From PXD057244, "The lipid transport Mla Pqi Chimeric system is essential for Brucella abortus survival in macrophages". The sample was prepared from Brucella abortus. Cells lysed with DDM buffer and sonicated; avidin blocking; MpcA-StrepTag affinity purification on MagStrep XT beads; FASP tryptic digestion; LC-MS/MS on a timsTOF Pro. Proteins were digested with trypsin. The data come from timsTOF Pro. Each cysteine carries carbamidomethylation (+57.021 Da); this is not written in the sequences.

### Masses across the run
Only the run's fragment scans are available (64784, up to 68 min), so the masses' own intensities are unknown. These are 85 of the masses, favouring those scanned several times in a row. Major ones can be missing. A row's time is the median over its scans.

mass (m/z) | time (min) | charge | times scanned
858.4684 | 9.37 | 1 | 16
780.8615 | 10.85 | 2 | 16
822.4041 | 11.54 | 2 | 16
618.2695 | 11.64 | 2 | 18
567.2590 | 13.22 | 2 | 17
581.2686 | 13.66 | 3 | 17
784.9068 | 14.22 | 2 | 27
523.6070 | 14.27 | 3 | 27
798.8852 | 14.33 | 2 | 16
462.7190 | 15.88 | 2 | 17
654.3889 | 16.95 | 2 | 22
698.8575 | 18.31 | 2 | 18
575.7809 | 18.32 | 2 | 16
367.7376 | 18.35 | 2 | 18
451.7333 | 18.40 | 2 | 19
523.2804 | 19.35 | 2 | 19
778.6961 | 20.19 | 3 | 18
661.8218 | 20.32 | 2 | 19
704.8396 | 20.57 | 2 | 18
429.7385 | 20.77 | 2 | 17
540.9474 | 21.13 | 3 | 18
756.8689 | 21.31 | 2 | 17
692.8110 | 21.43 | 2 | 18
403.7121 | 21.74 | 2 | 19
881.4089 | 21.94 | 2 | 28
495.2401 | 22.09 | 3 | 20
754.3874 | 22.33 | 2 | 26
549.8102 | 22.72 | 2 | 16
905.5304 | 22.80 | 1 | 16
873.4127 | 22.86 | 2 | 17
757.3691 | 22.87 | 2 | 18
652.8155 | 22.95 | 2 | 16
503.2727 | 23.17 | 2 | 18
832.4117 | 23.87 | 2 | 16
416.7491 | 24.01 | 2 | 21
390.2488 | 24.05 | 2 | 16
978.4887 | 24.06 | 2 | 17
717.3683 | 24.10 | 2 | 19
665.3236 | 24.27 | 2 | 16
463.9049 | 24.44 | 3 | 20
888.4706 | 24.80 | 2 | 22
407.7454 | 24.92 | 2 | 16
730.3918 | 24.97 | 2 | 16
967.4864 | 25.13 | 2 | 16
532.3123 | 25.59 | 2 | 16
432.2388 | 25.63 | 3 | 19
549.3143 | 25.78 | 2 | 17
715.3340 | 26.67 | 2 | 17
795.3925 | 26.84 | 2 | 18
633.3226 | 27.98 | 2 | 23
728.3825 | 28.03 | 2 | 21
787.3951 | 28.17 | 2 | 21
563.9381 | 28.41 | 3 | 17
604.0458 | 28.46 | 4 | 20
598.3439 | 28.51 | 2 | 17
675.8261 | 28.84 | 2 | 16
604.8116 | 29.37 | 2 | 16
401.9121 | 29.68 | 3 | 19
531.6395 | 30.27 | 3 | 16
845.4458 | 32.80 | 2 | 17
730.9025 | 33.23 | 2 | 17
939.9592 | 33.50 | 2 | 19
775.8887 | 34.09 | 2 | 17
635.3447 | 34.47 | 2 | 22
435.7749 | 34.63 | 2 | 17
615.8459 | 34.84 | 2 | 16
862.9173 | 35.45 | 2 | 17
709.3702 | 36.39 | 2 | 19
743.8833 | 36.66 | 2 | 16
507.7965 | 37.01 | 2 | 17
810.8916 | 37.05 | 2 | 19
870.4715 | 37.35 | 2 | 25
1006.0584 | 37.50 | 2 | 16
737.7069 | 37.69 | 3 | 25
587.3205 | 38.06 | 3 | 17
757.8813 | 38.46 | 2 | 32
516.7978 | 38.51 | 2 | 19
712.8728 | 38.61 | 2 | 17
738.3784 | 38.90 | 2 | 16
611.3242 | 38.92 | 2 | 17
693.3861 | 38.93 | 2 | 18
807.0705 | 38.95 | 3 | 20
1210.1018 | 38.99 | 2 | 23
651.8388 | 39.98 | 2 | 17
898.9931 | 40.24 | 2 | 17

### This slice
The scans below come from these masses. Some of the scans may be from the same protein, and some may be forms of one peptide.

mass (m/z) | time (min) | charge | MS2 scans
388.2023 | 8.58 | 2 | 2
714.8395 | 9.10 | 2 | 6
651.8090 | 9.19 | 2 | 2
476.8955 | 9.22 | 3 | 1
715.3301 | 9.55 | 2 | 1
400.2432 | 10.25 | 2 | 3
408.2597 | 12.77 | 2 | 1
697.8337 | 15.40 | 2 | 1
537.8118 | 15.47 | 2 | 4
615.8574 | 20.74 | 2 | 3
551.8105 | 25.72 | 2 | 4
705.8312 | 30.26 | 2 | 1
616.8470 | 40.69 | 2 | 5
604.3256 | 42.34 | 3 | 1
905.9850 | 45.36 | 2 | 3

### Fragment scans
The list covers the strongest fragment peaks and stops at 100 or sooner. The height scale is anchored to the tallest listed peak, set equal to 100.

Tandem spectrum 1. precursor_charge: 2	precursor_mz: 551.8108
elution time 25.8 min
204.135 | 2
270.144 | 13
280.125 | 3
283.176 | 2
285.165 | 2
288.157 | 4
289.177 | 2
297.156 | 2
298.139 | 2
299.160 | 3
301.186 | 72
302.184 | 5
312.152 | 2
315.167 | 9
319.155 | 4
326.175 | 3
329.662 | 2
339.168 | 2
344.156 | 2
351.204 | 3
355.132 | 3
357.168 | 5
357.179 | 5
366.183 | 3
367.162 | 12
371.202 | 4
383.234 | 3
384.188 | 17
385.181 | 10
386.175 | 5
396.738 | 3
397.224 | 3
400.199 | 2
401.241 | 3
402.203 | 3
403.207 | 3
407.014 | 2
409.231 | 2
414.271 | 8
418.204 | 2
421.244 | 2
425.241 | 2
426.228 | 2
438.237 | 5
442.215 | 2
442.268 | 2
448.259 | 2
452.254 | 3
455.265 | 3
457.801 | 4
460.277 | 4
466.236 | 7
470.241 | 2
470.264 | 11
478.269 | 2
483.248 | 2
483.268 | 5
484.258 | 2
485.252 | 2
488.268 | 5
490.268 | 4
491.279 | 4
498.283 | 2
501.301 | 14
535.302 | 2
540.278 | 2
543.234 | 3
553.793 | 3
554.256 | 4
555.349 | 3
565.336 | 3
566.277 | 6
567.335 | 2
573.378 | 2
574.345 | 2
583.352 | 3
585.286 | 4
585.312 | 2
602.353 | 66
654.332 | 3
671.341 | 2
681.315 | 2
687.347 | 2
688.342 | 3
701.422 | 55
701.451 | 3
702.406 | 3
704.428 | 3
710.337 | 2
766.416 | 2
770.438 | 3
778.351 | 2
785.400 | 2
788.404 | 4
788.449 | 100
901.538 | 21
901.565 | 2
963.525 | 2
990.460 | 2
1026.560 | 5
Call: SNLSVTSLPGK 0.99
Fragment annotation: y8 at 788.449, y3 at 301.186, y6 at 602.353, y7 at 701.422, y9 at 901.538, b4-H2O at 384.188, y5 at 501.301, internal-SVT-H2O at 270.144, b3 at 315.167, y4 at 414.271, internal-SVT at 288.157, b6-NH3 at 585.286, b4 at 402.203, y8-H2O at 770.438, internal-LSVT at 401.241, y3-H2O at 283.176, b3-H2O at 297.156, y9-H2O 2+ at 442.268, b8-NH3 at 785.400, b7-H2O at 671.341, y2 at 204.135, b3-NH3 at 298.139, b5-H2O at 483.248

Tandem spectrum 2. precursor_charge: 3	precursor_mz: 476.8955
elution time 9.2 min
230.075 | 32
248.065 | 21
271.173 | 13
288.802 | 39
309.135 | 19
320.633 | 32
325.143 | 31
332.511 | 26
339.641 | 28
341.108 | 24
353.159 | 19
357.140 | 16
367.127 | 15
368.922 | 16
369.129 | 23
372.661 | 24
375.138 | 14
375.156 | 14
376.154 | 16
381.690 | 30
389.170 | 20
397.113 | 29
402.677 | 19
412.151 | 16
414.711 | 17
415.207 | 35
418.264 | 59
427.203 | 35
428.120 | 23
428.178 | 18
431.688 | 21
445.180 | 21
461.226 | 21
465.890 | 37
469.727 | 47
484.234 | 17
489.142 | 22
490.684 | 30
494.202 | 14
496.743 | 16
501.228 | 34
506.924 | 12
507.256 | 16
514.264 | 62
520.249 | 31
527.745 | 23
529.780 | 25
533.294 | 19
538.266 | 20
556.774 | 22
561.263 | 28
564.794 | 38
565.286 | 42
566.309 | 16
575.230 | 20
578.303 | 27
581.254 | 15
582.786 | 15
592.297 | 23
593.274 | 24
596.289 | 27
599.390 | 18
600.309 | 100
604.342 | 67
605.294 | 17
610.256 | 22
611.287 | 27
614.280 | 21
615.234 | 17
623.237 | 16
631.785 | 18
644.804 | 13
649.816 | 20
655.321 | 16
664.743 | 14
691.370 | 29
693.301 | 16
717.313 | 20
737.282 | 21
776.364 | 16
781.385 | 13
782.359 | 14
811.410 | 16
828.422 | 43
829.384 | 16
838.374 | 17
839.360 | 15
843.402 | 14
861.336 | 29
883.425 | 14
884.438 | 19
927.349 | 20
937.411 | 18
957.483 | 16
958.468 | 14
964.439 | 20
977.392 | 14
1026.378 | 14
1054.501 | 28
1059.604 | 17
Call: DNATAQHSADTVAK 0.99
Fragment annotation: y12 2+ at 600.309, y6 at 604.342, y10 2+ at 514.264, y4 at 418.264, y8 at 828.422, y11 2+ at 564.794, b2 at 230.075, y7 at 691.370, y5 at 533.294, internal-QHS at 353.159, y8 2+ at 414.711, y8-NH3 at 811.410

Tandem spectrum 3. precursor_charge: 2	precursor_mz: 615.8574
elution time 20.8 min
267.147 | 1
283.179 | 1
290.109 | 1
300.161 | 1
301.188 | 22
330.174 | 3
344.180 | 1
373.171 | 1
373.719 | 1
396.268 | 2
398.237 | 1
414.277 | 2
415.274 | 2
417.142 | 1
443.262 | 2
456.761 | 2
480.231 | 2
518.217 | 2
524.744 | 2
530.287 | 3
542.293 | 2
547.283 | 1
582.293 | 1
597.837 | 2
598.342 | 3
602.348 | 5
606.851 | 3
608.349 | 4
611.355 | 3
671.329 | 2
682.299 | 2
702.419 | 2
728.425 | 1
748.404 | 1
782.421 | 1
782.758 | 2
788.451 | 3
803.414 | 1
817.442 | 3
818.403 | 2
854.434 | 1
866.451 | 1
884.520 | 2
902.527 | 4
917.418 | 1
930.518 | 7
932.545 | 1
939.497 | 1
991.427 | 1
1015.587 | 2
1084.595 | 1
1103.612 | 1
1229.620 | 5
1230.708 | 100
Relative to scan 1, this peptide measures about 128.09 Da heavier. The peaks in common include that scan's y3, y4, y6 and y8. Shifted by that mass: that scan's b3 to 443.262 (b4 here), b4 to 530.287 (b5 here).
Call: KSNLSVTSLPGK 0.99
Fragment annotation: parent at 1230.708, y3 at 301.188, b9 at 930.518, y6 at 602.348, a9 at 902.527, b6-H2O at 611.355, parent-H2O 2+ at 606.851, y8 at 788.451, b8 at 817.442, b5 at 530.287, b3 at 330.174, b4 at 443.262, y10 at 1015.587, b9-H2O 2+ at 456.761, y4 at 414.277, y9-NH3 at 884.520, b11 at 1084.595, y3-H2O at 283.179

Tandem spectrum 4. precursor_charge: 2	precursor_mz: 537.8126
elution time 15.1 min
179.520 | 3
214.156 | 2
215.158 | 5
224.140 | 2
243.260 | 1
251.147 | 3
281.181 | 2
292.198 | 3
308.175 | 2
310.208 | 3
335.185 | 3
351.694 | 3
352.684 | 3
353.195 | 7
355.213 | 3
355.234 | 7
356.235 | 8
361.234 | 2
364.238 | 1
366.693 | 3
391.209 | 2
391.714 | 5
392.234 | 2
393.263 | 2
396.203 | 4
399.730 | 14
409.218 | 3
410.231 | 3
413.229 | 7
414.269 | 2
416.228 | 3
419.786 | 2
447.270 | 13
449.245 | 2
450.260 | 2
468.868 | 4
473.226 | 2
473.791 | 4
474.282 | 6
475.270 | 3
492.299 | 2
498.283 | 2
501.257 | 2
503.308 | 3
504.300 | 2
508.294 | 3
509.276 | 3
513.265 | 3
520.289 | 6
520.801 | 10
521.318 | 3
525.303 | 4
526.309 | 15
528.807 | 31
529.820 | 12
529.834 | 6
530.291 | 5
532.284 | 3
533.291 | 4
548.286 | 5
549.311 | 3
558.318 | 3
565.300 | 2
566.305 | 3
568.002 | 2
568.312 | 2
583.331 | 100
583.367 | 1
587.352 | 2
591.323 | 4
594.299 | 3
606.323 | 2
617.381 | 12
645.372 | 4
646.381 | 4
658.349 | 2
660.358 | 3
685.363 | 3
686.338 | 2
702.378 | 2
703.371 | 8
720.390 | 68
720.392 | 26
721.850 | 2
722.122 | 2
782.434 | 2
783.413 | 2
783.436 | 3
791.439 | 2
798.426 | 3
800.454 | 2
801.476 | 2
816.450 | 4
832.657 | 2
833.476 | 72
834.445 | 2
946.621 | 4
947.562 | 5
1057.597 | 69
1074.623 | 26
Call: QLLHGLHTR 0.99
Fragment annotation: y5 at 583.331, y7 at 833.476, y6 at 720.390, parent-H2O 2+ at 528.807, parent at 1074.623, y4 at 526.309, y6-NH3 at 703.371, b3 at 355.234, y3 at 413.229, b4-H2O at 474.282, b7-NH3 2+ at 391.714, y7-NH3 at 816.450, y3-NH3 at 396.203, b6-NH3 at 645.372, y4-H2O at 508.294, y4-NH3 at 509.276, a5 at 521.318, b5 at 549.311, b4-NH3 at 475.270, b5-NH3 at 532.284, y5-NH3 at 566.305, internal-GLHT at 409.218, y6-H2O 2+ at 351.694, a2 at 214.156, b7-NH3 at 782.434, y6-H2O at 702.378, b2-H2O at 224.140, b4 at 492.299

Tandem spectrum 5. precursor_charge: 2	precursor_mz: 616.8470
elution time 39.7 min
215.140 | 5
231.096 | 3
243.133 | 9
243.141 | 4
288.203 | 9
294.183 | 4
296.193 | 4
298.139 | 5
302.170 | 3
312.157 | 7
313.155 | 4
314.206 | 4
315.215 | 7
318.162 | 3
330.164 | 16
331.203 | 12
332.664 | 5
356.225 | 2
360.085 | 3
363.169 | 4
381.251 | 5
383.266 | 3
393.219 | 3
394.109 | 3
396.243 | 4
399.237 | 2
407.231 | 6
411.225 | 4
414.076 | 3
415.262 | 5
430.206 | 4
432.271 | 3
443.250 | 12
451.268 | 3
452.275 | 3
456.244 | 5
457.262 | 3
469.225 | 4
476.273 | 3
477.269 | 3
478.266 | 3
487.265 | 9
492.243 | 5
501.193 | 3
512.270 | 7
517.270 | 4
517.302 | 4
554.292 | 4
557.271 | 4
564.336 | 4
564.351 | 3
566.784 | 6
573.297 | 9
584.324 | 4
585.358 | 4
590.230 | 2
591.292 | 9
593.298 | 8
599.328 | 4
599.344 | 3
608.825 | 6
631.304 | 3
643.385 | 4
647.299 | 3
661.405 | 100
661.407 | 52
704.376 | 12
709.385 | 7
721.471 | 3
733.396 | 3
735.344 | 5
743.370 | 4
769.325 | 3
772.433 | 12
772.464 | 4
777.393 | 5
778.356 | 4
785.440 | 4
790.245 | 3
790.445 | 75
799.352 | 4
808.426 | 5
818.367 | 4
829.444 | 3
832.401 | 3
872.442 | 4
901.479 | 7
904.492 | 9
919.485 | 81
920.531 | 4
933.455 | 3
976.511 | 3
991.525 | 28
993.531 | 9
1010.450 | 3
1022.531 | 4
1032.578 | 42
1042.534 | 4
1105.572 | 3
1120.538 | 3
Call: SLLEEPIYIR 0.99
Fragment annotation: y5 at 661.405, y7 at 919.485, y6 at 790.445, y8 at 1032.578, b4 at 443.250, y6-H2O at 772.433, y5 2+ at 331.203, y2 at 288.203, y7-H2O at 901.479, b3-H2O at 296.193, internal-LEEP at 469.225, b3 at 314.206, y4 at 564.351, y3 at 451.268
Probable co-eluting peptide: LESVTLDMLGR [z=2] - b2 at 243.133, b3 at 330.164, y5 at 591.292, y6 at 704.376, y8 at 904.492, y9 at 991.525

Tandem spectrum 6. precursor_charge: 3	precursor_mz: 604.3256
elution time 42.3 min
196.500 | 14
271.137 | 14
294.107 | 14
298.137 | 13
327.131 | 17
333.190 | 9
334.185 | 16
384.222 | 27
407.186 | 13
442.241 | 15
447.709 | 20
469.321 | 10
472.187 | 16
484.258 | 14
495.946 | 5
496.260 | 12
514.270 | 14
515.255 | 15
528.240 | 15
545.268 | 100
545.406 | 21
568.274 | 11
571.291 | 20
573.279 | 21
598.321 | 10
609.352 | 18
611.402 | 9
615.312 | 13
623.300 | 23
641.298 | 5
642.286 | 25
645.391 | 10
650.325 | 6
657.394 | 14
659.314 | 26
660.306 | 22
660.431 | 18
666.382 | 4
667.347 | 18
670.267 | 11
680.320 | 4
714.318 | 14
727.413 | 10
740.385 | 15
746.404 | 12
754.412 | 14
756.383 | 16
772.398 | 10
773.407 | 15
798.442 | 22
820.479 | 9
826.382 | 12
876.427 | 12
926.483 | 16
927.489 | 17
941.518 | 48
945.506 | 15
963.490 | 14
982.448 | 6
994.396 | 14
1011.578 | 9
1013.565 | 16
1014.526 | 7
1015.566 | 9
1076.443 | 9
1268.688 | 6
Call: SVVEQAAIAGLLNPDASR 0.90
Fragment annotation: y5 at 545.268, y6 at 659.314, y6-NH3 at 642.286, b8 at 798.442, b7-H2O at 667.347, internal-NPD at 327.131, b10 iso1 at 927.489, b10 at 926.483, y5-NH3 at 528.240, y15-H2O 2+ at 754.412, parent-H2O 3+ at 598.321, y7 at 772.398, y3 at 333.190, y13 at 1268.688, y6-H2O at 641.298

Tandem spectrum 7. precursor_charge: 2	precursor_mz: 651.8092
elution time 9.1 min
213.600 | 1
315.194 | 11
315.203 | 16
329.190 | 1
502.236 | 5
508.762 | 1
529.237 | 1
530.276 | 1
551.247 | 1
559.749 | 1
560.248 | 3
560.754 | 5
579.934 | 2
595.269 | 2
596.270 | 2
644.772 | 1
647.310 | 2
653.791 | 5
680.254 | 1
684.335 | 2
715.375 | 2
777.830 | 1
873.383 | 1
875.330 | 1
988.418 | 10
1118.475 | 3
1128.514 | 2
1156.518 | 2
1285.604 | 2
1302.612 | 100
Call: LADCQERDPAK 0.99
Fragment annotation: parent at 1302.612, y3 at 315.203, b8 at 988.418, y8 2+ at 502.236, y6 at 715.375, a10 at 1128.514, y10 2+ at 595.269, b10 at 1156.518, b7 at 873.383, y9 2+ at 559.749, internal-QERD at 529.237

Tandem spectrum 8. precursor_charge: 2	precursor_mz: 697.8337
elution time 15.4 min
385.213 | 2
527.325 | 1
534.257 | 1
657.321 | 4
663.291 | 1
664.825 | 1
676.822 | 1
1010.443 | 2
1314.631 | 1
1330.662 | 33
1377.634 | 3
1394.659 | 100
Call: RLDM[+15.9949]ISEETER 0.90
Fragment annotation: parent at 1394.659, y8 at 1010.443, b3 at 385.213, y5 at 663.291, y4 at 534.257

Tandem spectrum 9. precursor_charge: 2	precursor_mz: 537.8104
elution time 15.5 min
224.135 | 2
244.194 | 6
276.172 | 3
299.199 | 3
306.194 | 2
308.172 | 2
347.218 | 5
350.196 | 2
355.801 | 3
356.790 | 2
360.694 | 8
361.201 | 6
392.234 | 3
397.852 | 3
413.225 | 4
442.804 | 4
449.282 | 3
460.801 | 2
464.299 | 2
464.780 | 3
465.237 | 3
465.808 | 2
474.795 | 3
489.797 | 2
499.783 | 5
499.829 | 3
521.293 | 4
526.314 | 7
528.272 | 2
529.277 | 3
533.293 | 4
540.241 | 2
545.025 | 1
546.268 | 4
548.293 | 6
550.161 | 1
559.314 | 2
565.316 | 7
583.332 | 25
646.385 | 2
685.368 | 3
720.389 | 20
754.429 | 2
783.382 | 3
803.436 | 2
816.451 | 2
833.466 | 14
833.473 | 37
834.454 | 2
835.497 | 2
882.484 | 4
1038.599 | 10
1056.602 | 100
The same precursor as scan 4 and at about the same time. Recurring here: that scan's y3, y4, y5, y6 and y7.
Call: QLLHGLHTR 0.99
Fragment annotation: y7 at 833.473, y5 at 583.332, y6 at 720.389, y6 2+ at 360.694, y4 at 526.314, y5-H2O at 565.316, y3 at 413.225, b8-H2O at 882.484, y8-H2O 2+ at 464.780, internal-LHG at 308.172, y7-NH3 at 816.451

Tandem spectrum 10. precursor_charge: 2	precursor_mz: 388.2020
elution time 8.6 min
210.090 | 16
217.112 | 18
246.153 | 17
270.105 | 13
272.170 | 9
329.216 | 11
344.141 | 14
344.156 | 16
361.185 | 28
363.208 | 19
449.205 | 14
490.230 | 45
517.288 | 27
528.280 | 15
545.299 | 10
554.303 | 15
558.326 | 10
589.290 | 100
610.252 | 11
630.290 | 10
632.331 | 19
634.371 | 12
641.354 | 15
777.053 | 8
Call: SVVEDAR 0.99
Fragment annotation: y5 at 589.290, y4 at 490.230, y3 at 361.185, y2 at 246.153, y3-NH3 at 344.156

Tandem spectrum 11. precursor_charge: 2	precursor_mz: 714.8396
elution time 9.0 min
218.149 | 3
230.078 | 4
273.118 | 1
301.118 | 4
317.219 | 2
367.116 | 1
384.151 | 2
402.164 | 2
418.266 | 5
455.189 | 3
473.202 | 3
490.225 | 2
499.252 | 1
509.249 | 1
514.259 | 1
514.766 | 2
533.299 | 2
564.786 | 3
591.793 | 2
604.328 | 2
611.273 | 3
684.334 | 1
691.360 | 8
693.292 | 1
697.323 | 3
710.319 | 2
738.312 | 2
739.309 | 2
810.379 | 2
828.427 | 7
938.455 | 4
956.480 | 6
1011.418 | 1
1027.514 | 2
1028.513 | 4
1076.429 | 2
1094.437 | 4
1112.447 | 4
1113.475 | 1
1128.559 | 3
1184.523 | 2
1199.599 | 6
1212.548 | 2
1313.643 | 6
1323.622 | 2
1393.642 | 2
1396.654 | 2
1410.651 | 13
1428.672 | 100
Same neutral mass as scan 2, in a different charge state and at about the same time. Shared peaks include scan 2's b2, y4, y5, y6, y7, y8, y10 2+ and y11 2+.
Call: DNATAQHSADTVAK 0.99
Fragment annotation: parent at 1428.672, y7 at 691.360, y8 at 828.427, y12 at 1199.599, y13 at 1313.643, y9 at 956.480, y4 at 418.266, b3 at 301.118, y9-H2O at 938.455, b2 at 230.078, b11 at 1112.447, b11-H2O at 1094.437, y11 2+ at 564.786, b5 at 473.202, y2 at 218.149, y11 at 1128.559, b5-H2O at 455.189, a7 at 710.319, y10 at 1027.514, y5 at 533.299, b4 at 402.164, y3 at 317.219, y6 at 604.328, b7 at 738.312, y12-NH3 2+ at 591.793, b4-H2O at 384.151, b10 at 1011.418, y10 2+ at 514.259, a3 at 273.118

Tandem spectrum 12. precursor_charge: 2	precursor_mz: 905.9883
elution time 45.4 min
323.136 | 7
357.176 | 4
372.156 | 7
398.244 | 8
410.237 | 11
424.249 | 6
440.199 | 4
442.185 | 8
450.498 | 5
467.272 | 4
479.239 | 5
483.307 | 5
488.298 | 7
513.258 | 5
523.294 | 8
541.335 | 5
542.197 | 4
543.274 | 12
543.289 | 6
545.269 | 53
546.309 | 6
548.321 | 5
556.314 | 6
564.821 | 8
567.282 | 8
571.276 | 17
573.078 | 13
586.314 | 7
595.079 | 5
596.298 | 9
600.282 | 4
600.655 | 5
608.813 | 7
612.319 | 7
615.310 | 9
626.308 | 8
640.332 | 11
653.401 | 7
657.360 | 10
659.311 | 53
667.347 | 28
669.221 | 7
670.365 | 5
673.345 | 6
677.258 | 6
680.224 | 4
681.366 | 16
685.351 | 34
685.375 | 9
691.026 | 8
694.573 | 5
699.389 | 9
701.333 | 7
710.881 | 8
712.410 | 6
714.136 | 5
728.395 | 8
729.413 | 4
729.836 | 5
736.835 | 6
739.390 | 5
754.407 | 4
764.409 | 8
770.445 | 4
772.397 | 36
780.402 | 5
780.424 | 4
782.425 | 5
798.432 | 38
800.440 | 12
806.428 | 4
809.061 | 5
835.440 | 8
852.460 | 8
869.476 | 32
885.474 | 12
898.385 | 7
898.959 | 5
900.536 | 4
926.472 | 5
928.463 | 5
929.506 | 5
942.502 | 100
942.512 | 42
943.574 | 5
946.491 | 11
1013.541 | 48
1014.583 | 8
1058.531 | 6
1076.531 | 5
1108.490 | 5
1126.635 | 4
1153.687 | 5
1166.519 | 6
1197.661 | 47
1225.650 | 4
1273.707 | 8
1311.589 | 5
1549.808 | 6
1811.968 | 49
The same neutral mass as scan 6, at another charge, but 3 min later. The peaks in common include scan 6's b8, y5, y6 and y7.
Call: SVVEQAAIAGLLNPDASR 0.99
Fragment annotation: y9 at 942.502, y6 at 659.311, y5 at 545.269, y10 at 1013.541, y12 at 1197.661, b8 at 798.432, y7 at 772.397, b7 at 685.351, b9 at 869.476, b7-H2O at 667.347, y8 at 885.474, b5 at 543.274, a7 at 657.360, b6-H2O at 596.298, internal-GLLN at 398.244, b16 at 1549.808, y15-H2O 2+ at 754.407, a8 at 770.445, b8-H2O at 780.424, internal-VEQ at 357.176, y11 at 1126.635

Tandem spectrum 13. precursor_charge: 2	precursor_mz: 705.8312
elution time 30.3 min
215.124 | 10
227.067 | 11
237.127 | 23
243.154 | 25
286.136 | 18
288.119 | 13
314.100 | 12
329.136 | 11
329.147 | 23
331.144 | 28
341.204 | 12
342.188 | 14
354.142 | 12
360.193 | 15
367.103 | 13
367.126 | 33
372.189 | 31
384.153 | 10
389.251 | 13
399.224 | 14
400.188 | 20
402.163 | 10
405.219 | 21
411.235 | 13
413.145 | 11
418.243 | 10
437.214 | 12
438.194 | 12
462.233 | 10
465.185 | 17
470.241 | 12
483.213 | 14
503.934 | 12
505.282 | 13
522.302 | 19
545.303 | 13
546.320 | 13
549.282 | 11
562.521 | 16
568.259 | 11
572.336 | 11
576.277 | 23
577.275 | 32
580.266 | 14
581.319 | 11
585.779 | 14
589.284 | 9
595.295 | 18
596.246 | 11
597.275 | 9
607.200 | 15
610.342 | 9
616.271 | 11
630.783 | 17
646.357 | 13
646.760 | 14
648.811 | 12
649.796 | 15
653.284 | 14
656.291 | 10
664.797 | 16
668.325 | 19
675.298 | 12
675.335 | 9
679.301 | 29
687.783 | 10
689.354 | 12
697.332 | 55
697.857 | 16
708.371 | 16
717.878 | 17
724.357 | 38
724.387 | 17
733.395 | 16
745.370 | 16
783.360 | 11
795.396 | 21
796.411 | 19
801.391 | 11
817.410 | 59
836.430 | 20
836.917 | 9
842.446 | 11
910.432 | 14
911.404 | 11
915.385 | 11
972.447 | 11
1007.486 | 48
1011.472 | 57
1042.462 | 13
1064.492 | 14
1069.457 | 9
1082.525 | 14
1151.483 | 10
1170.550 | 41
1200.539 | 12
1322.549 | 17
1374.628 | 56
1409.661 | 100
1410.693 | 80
Call: VNDATDADSLFSR 0.90
Fragment annotation: y9 at 1011.472, y6 at 724.357, a4 at 372.189, b3 at 329.147, y7 at 795.396, b4 at 400.188, y4 at 522.302, b5-H2O at 483.213, y10 at 1082.525, y8 at 910.432, y10-H2O at 1064.492, y4-NH3 at 505.282, y12 2+ at 656.291

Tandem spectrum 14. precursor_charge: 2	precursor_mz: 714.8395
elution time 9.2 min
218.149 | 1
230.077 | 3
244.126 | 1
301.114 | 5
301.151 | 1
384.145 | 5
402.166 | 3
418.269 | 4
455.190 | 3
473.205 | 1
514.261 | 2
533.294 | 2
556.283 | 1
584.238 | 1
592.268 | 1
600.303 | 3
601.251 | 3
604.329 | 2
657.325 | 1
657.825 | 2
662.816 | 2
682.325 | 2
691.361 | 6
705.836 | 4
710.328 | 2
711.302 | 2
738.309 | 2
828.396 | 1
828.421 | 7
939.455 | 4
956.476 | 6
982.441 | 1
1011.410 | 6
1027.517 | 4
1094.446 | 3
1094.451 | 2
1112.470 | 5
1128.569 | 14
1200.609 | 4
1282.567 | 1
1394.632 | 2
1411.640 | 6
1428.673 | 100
The same precursor as scan 11 and at about the same time. Recurring here: scan 11's y5, y6, y7, y8, y9, y10, y10 2+ and y11.
Call: DNATAQHSADTVAK 0.99
Fragment annotation: parent at 1428.673, y11 at 1128.569, y8 at 828.421, y9 at 956.476, y7 at 691.361, b10 at 1011.410, b11 at 1112.470, b4-H2O at 384.145, b3 at 301.114, y10 at 1027.517, y4 at 418.269, parent-H2O 2+ at 705.836, y9-NH3 at 939.455, y12 2+ at 600.303, b2 at 230.077, b5-H2O at 455.190, b6 at 601.251, b4 at 402.166, b7 at 738.309, y5 at 533.294, b11-H2O at 1094.451, y10 2+ at 514.261, y6 at 604.329, y13 2+ iso1 at 657.825, b5 at 473.205, y13 2+ at 657.325, b6-NH3 at 584.238, internal-TAQ at 301.151, b13 at 1282.567, y2 at 218.149

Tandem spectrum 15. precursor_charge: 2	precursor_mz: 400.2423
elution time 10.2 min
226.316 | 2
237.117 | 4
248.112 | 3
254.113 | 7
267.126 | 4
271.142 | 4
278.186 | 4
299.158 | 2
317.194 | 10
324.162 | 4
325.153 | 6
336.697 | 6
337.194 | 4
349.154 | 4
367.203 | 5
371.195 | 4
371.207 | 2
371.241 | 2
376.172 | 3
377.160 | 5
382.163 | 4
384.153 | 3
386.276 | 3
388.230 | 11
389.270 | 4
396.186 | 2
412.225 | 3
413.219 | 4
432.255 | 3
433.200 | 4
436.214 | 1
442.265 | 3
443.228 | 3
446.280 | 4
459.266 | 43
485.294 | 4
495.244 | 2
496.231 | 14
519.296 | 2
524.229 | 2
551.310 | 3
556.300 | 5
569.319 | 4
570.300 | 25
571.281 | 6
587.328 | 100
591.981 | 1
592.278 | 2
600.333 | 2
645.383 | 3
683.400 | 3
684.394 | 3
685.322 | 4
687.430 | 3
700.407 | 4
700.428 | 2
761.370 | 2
Call: VIQAAAAR 0.99
Fragment annotation: y6 at 587.328, y5 at 459.266, y6-NH3 at 570.300, y4 at 388.230, y3 at 317.194, y7 at 700.407, internal-QAA at 271.142, y4-NH3 at 371.207

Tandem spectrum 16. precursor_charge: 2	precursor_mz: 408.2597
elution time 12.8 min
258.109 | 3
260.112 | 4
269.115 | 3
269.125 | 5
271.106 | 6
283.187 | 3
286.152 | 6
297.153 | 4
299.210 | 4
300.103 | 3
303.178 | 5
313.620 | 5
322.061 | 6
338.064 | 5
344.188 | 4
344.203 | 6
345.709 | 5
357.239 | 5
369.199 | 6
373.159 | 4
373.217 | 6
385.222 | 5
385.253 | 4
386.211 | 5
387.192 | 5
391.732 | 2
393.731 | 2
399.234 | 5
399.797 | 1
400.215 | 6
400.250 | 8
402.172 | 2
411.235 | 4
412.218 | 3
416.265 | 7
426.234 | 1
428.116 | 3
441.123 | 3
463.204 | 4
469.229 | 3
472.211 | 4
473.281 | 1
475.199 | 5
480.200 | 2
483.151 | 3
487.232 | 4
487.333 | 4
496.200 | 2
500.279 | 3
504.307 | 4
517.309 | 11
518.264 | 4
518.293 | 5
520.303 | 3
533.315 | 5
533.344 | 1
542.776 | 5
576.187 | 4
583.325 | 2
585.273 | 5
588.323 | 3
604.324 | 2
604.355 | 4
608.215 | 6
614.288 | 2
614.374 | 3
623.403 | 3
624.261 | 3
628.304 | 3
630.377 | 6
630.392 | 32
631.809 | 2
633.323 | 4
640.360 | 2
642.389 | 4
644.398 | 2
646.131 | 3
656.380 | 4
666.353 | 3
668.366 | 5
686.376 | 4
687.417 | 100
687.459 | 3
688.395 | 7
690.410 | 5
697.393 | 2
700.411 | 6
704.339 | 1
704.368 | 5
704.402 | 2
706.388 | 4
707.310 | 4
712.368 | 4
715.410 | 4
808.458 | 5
Call: KGLTLQR 0.99
Fragment annotation: y6 at 687.417, y5 at 630.392, y4 at 517.309, b4 at 400.250, y3 at 416.265, y2-NH3 at 286.152, y3-NH3 at 399.234, y2 at 303.178, b3 at 299.210, y4-NH3 at 500.279

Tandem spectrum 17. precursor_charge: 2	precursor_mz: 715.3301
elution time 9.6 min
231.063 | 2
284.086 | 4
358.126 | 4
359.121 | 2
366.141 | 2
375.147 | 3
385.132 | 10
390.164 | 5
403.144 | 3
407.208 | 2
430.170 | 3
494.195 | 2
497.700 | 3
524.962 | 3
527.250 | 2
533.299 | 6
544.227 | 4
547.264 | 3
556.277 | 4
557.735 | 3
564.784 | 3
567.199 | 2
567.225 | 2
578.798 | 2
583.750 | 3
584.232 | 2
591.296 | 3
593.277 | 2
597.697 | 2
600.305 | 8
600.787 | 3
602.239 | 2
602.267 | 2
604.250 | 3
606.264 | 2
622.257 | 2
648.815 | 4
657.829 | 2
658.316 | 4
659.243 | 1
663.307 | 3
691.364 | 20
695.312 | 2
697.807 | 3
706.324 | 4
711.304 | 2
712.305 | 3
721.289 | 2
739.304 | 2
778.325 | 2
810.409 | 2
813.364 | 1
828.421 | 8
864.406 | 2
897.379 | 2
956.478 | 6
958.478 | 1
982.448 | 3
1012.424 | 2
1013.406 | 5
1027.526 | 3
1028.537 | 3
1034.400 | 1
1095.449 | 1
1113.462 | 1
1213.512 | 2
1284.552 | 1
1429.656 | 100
Compared with scan 2, the neutral mass is about 0.98 Da heavier. The peaks in common include scan 2's y5, y7, y8, y11 2+ and y12 2+. Shifted by that mass: that scan's b2 to 231.063.
Call: DN[+0.9840]ATAQHSADTVAK 0.99
Fragment annotation: parent at 1429.656, y7 at 691.364, b4-H2O at 385.132, y12 2+ at 600.305, y8 at 828.421, y5 at 533.299, y9 at 956.478, b3-H2O at 284.086, parent-H2O 2+ at 706.324, y13-H2O 2+ at 648.815, y11-NH3 2+ at 556.277, y10 iso1 at 1028.537, y11 2+ at 564.784, b10-H2O 2+ at 497.700, y12-H2O 2+ at 591.296, y10 at 1027.526, b4 at 403.144, b2 at 231.063, a7 at 711.304, y8-H2O at 810.409, b9 at 897.379, b6 at 602.239, b7 at 739.304, b7-H2O at 721.289, y13 2+ at 657.829, b6-H2O at 584.232, b11-H2O at 1095.449, b11 at 1113.462

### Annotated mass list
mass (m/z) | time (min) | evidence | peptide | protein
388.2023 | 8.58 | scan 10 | SVVEDAR | gyrB
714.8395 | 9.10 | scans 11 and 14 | DNATAQHSADTVAK | gyrB
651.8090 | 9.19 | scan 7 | LADCQERDPAK | gyrB
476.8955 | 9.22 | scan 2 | DNATAQHSADTVAK | gyrB
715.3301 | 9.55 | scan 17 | DN[+0.9840]ATAQHSADTVAK | gyrB
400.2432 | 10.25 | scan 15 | VIQAAAAR | gyrB
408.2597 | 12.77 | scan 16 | KGLTLQR | gyrB
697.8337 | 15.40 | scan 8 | RLDM[+15.9949]ISEETER | gyrB
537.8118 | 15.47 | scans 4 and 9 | QLLHGLHTR | gyrB
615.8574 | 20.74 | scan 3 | KSNLSVTSLPGK | gyrB
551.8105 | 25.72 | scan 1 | SNLSVTSLPGK | gyrB
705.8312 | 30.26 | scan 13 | VNDATDADSLFSR | gyrB
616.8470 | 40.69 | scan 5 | SLLEEPIYIR | gyrB
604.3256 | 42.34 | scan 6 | SVVEQAAIAGLLNPDASR | gyrB
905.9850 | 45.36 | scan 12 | SVVEQAAIAGLLNPDASR | gyrB

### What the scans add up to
- Scans 1, 2, 3, 4, 5, 6, 7, 8, 9, 10, 11, 12, 13, 14, 15, 16 and 17: 12 peptides of DNA gyrase subunit B (gyrB, Q57FP6). These scans cover residues 244-253, 384-391, 403-425, 592-598, 602-610, 614-656, 738-744 and 773-785 of its 810 residues.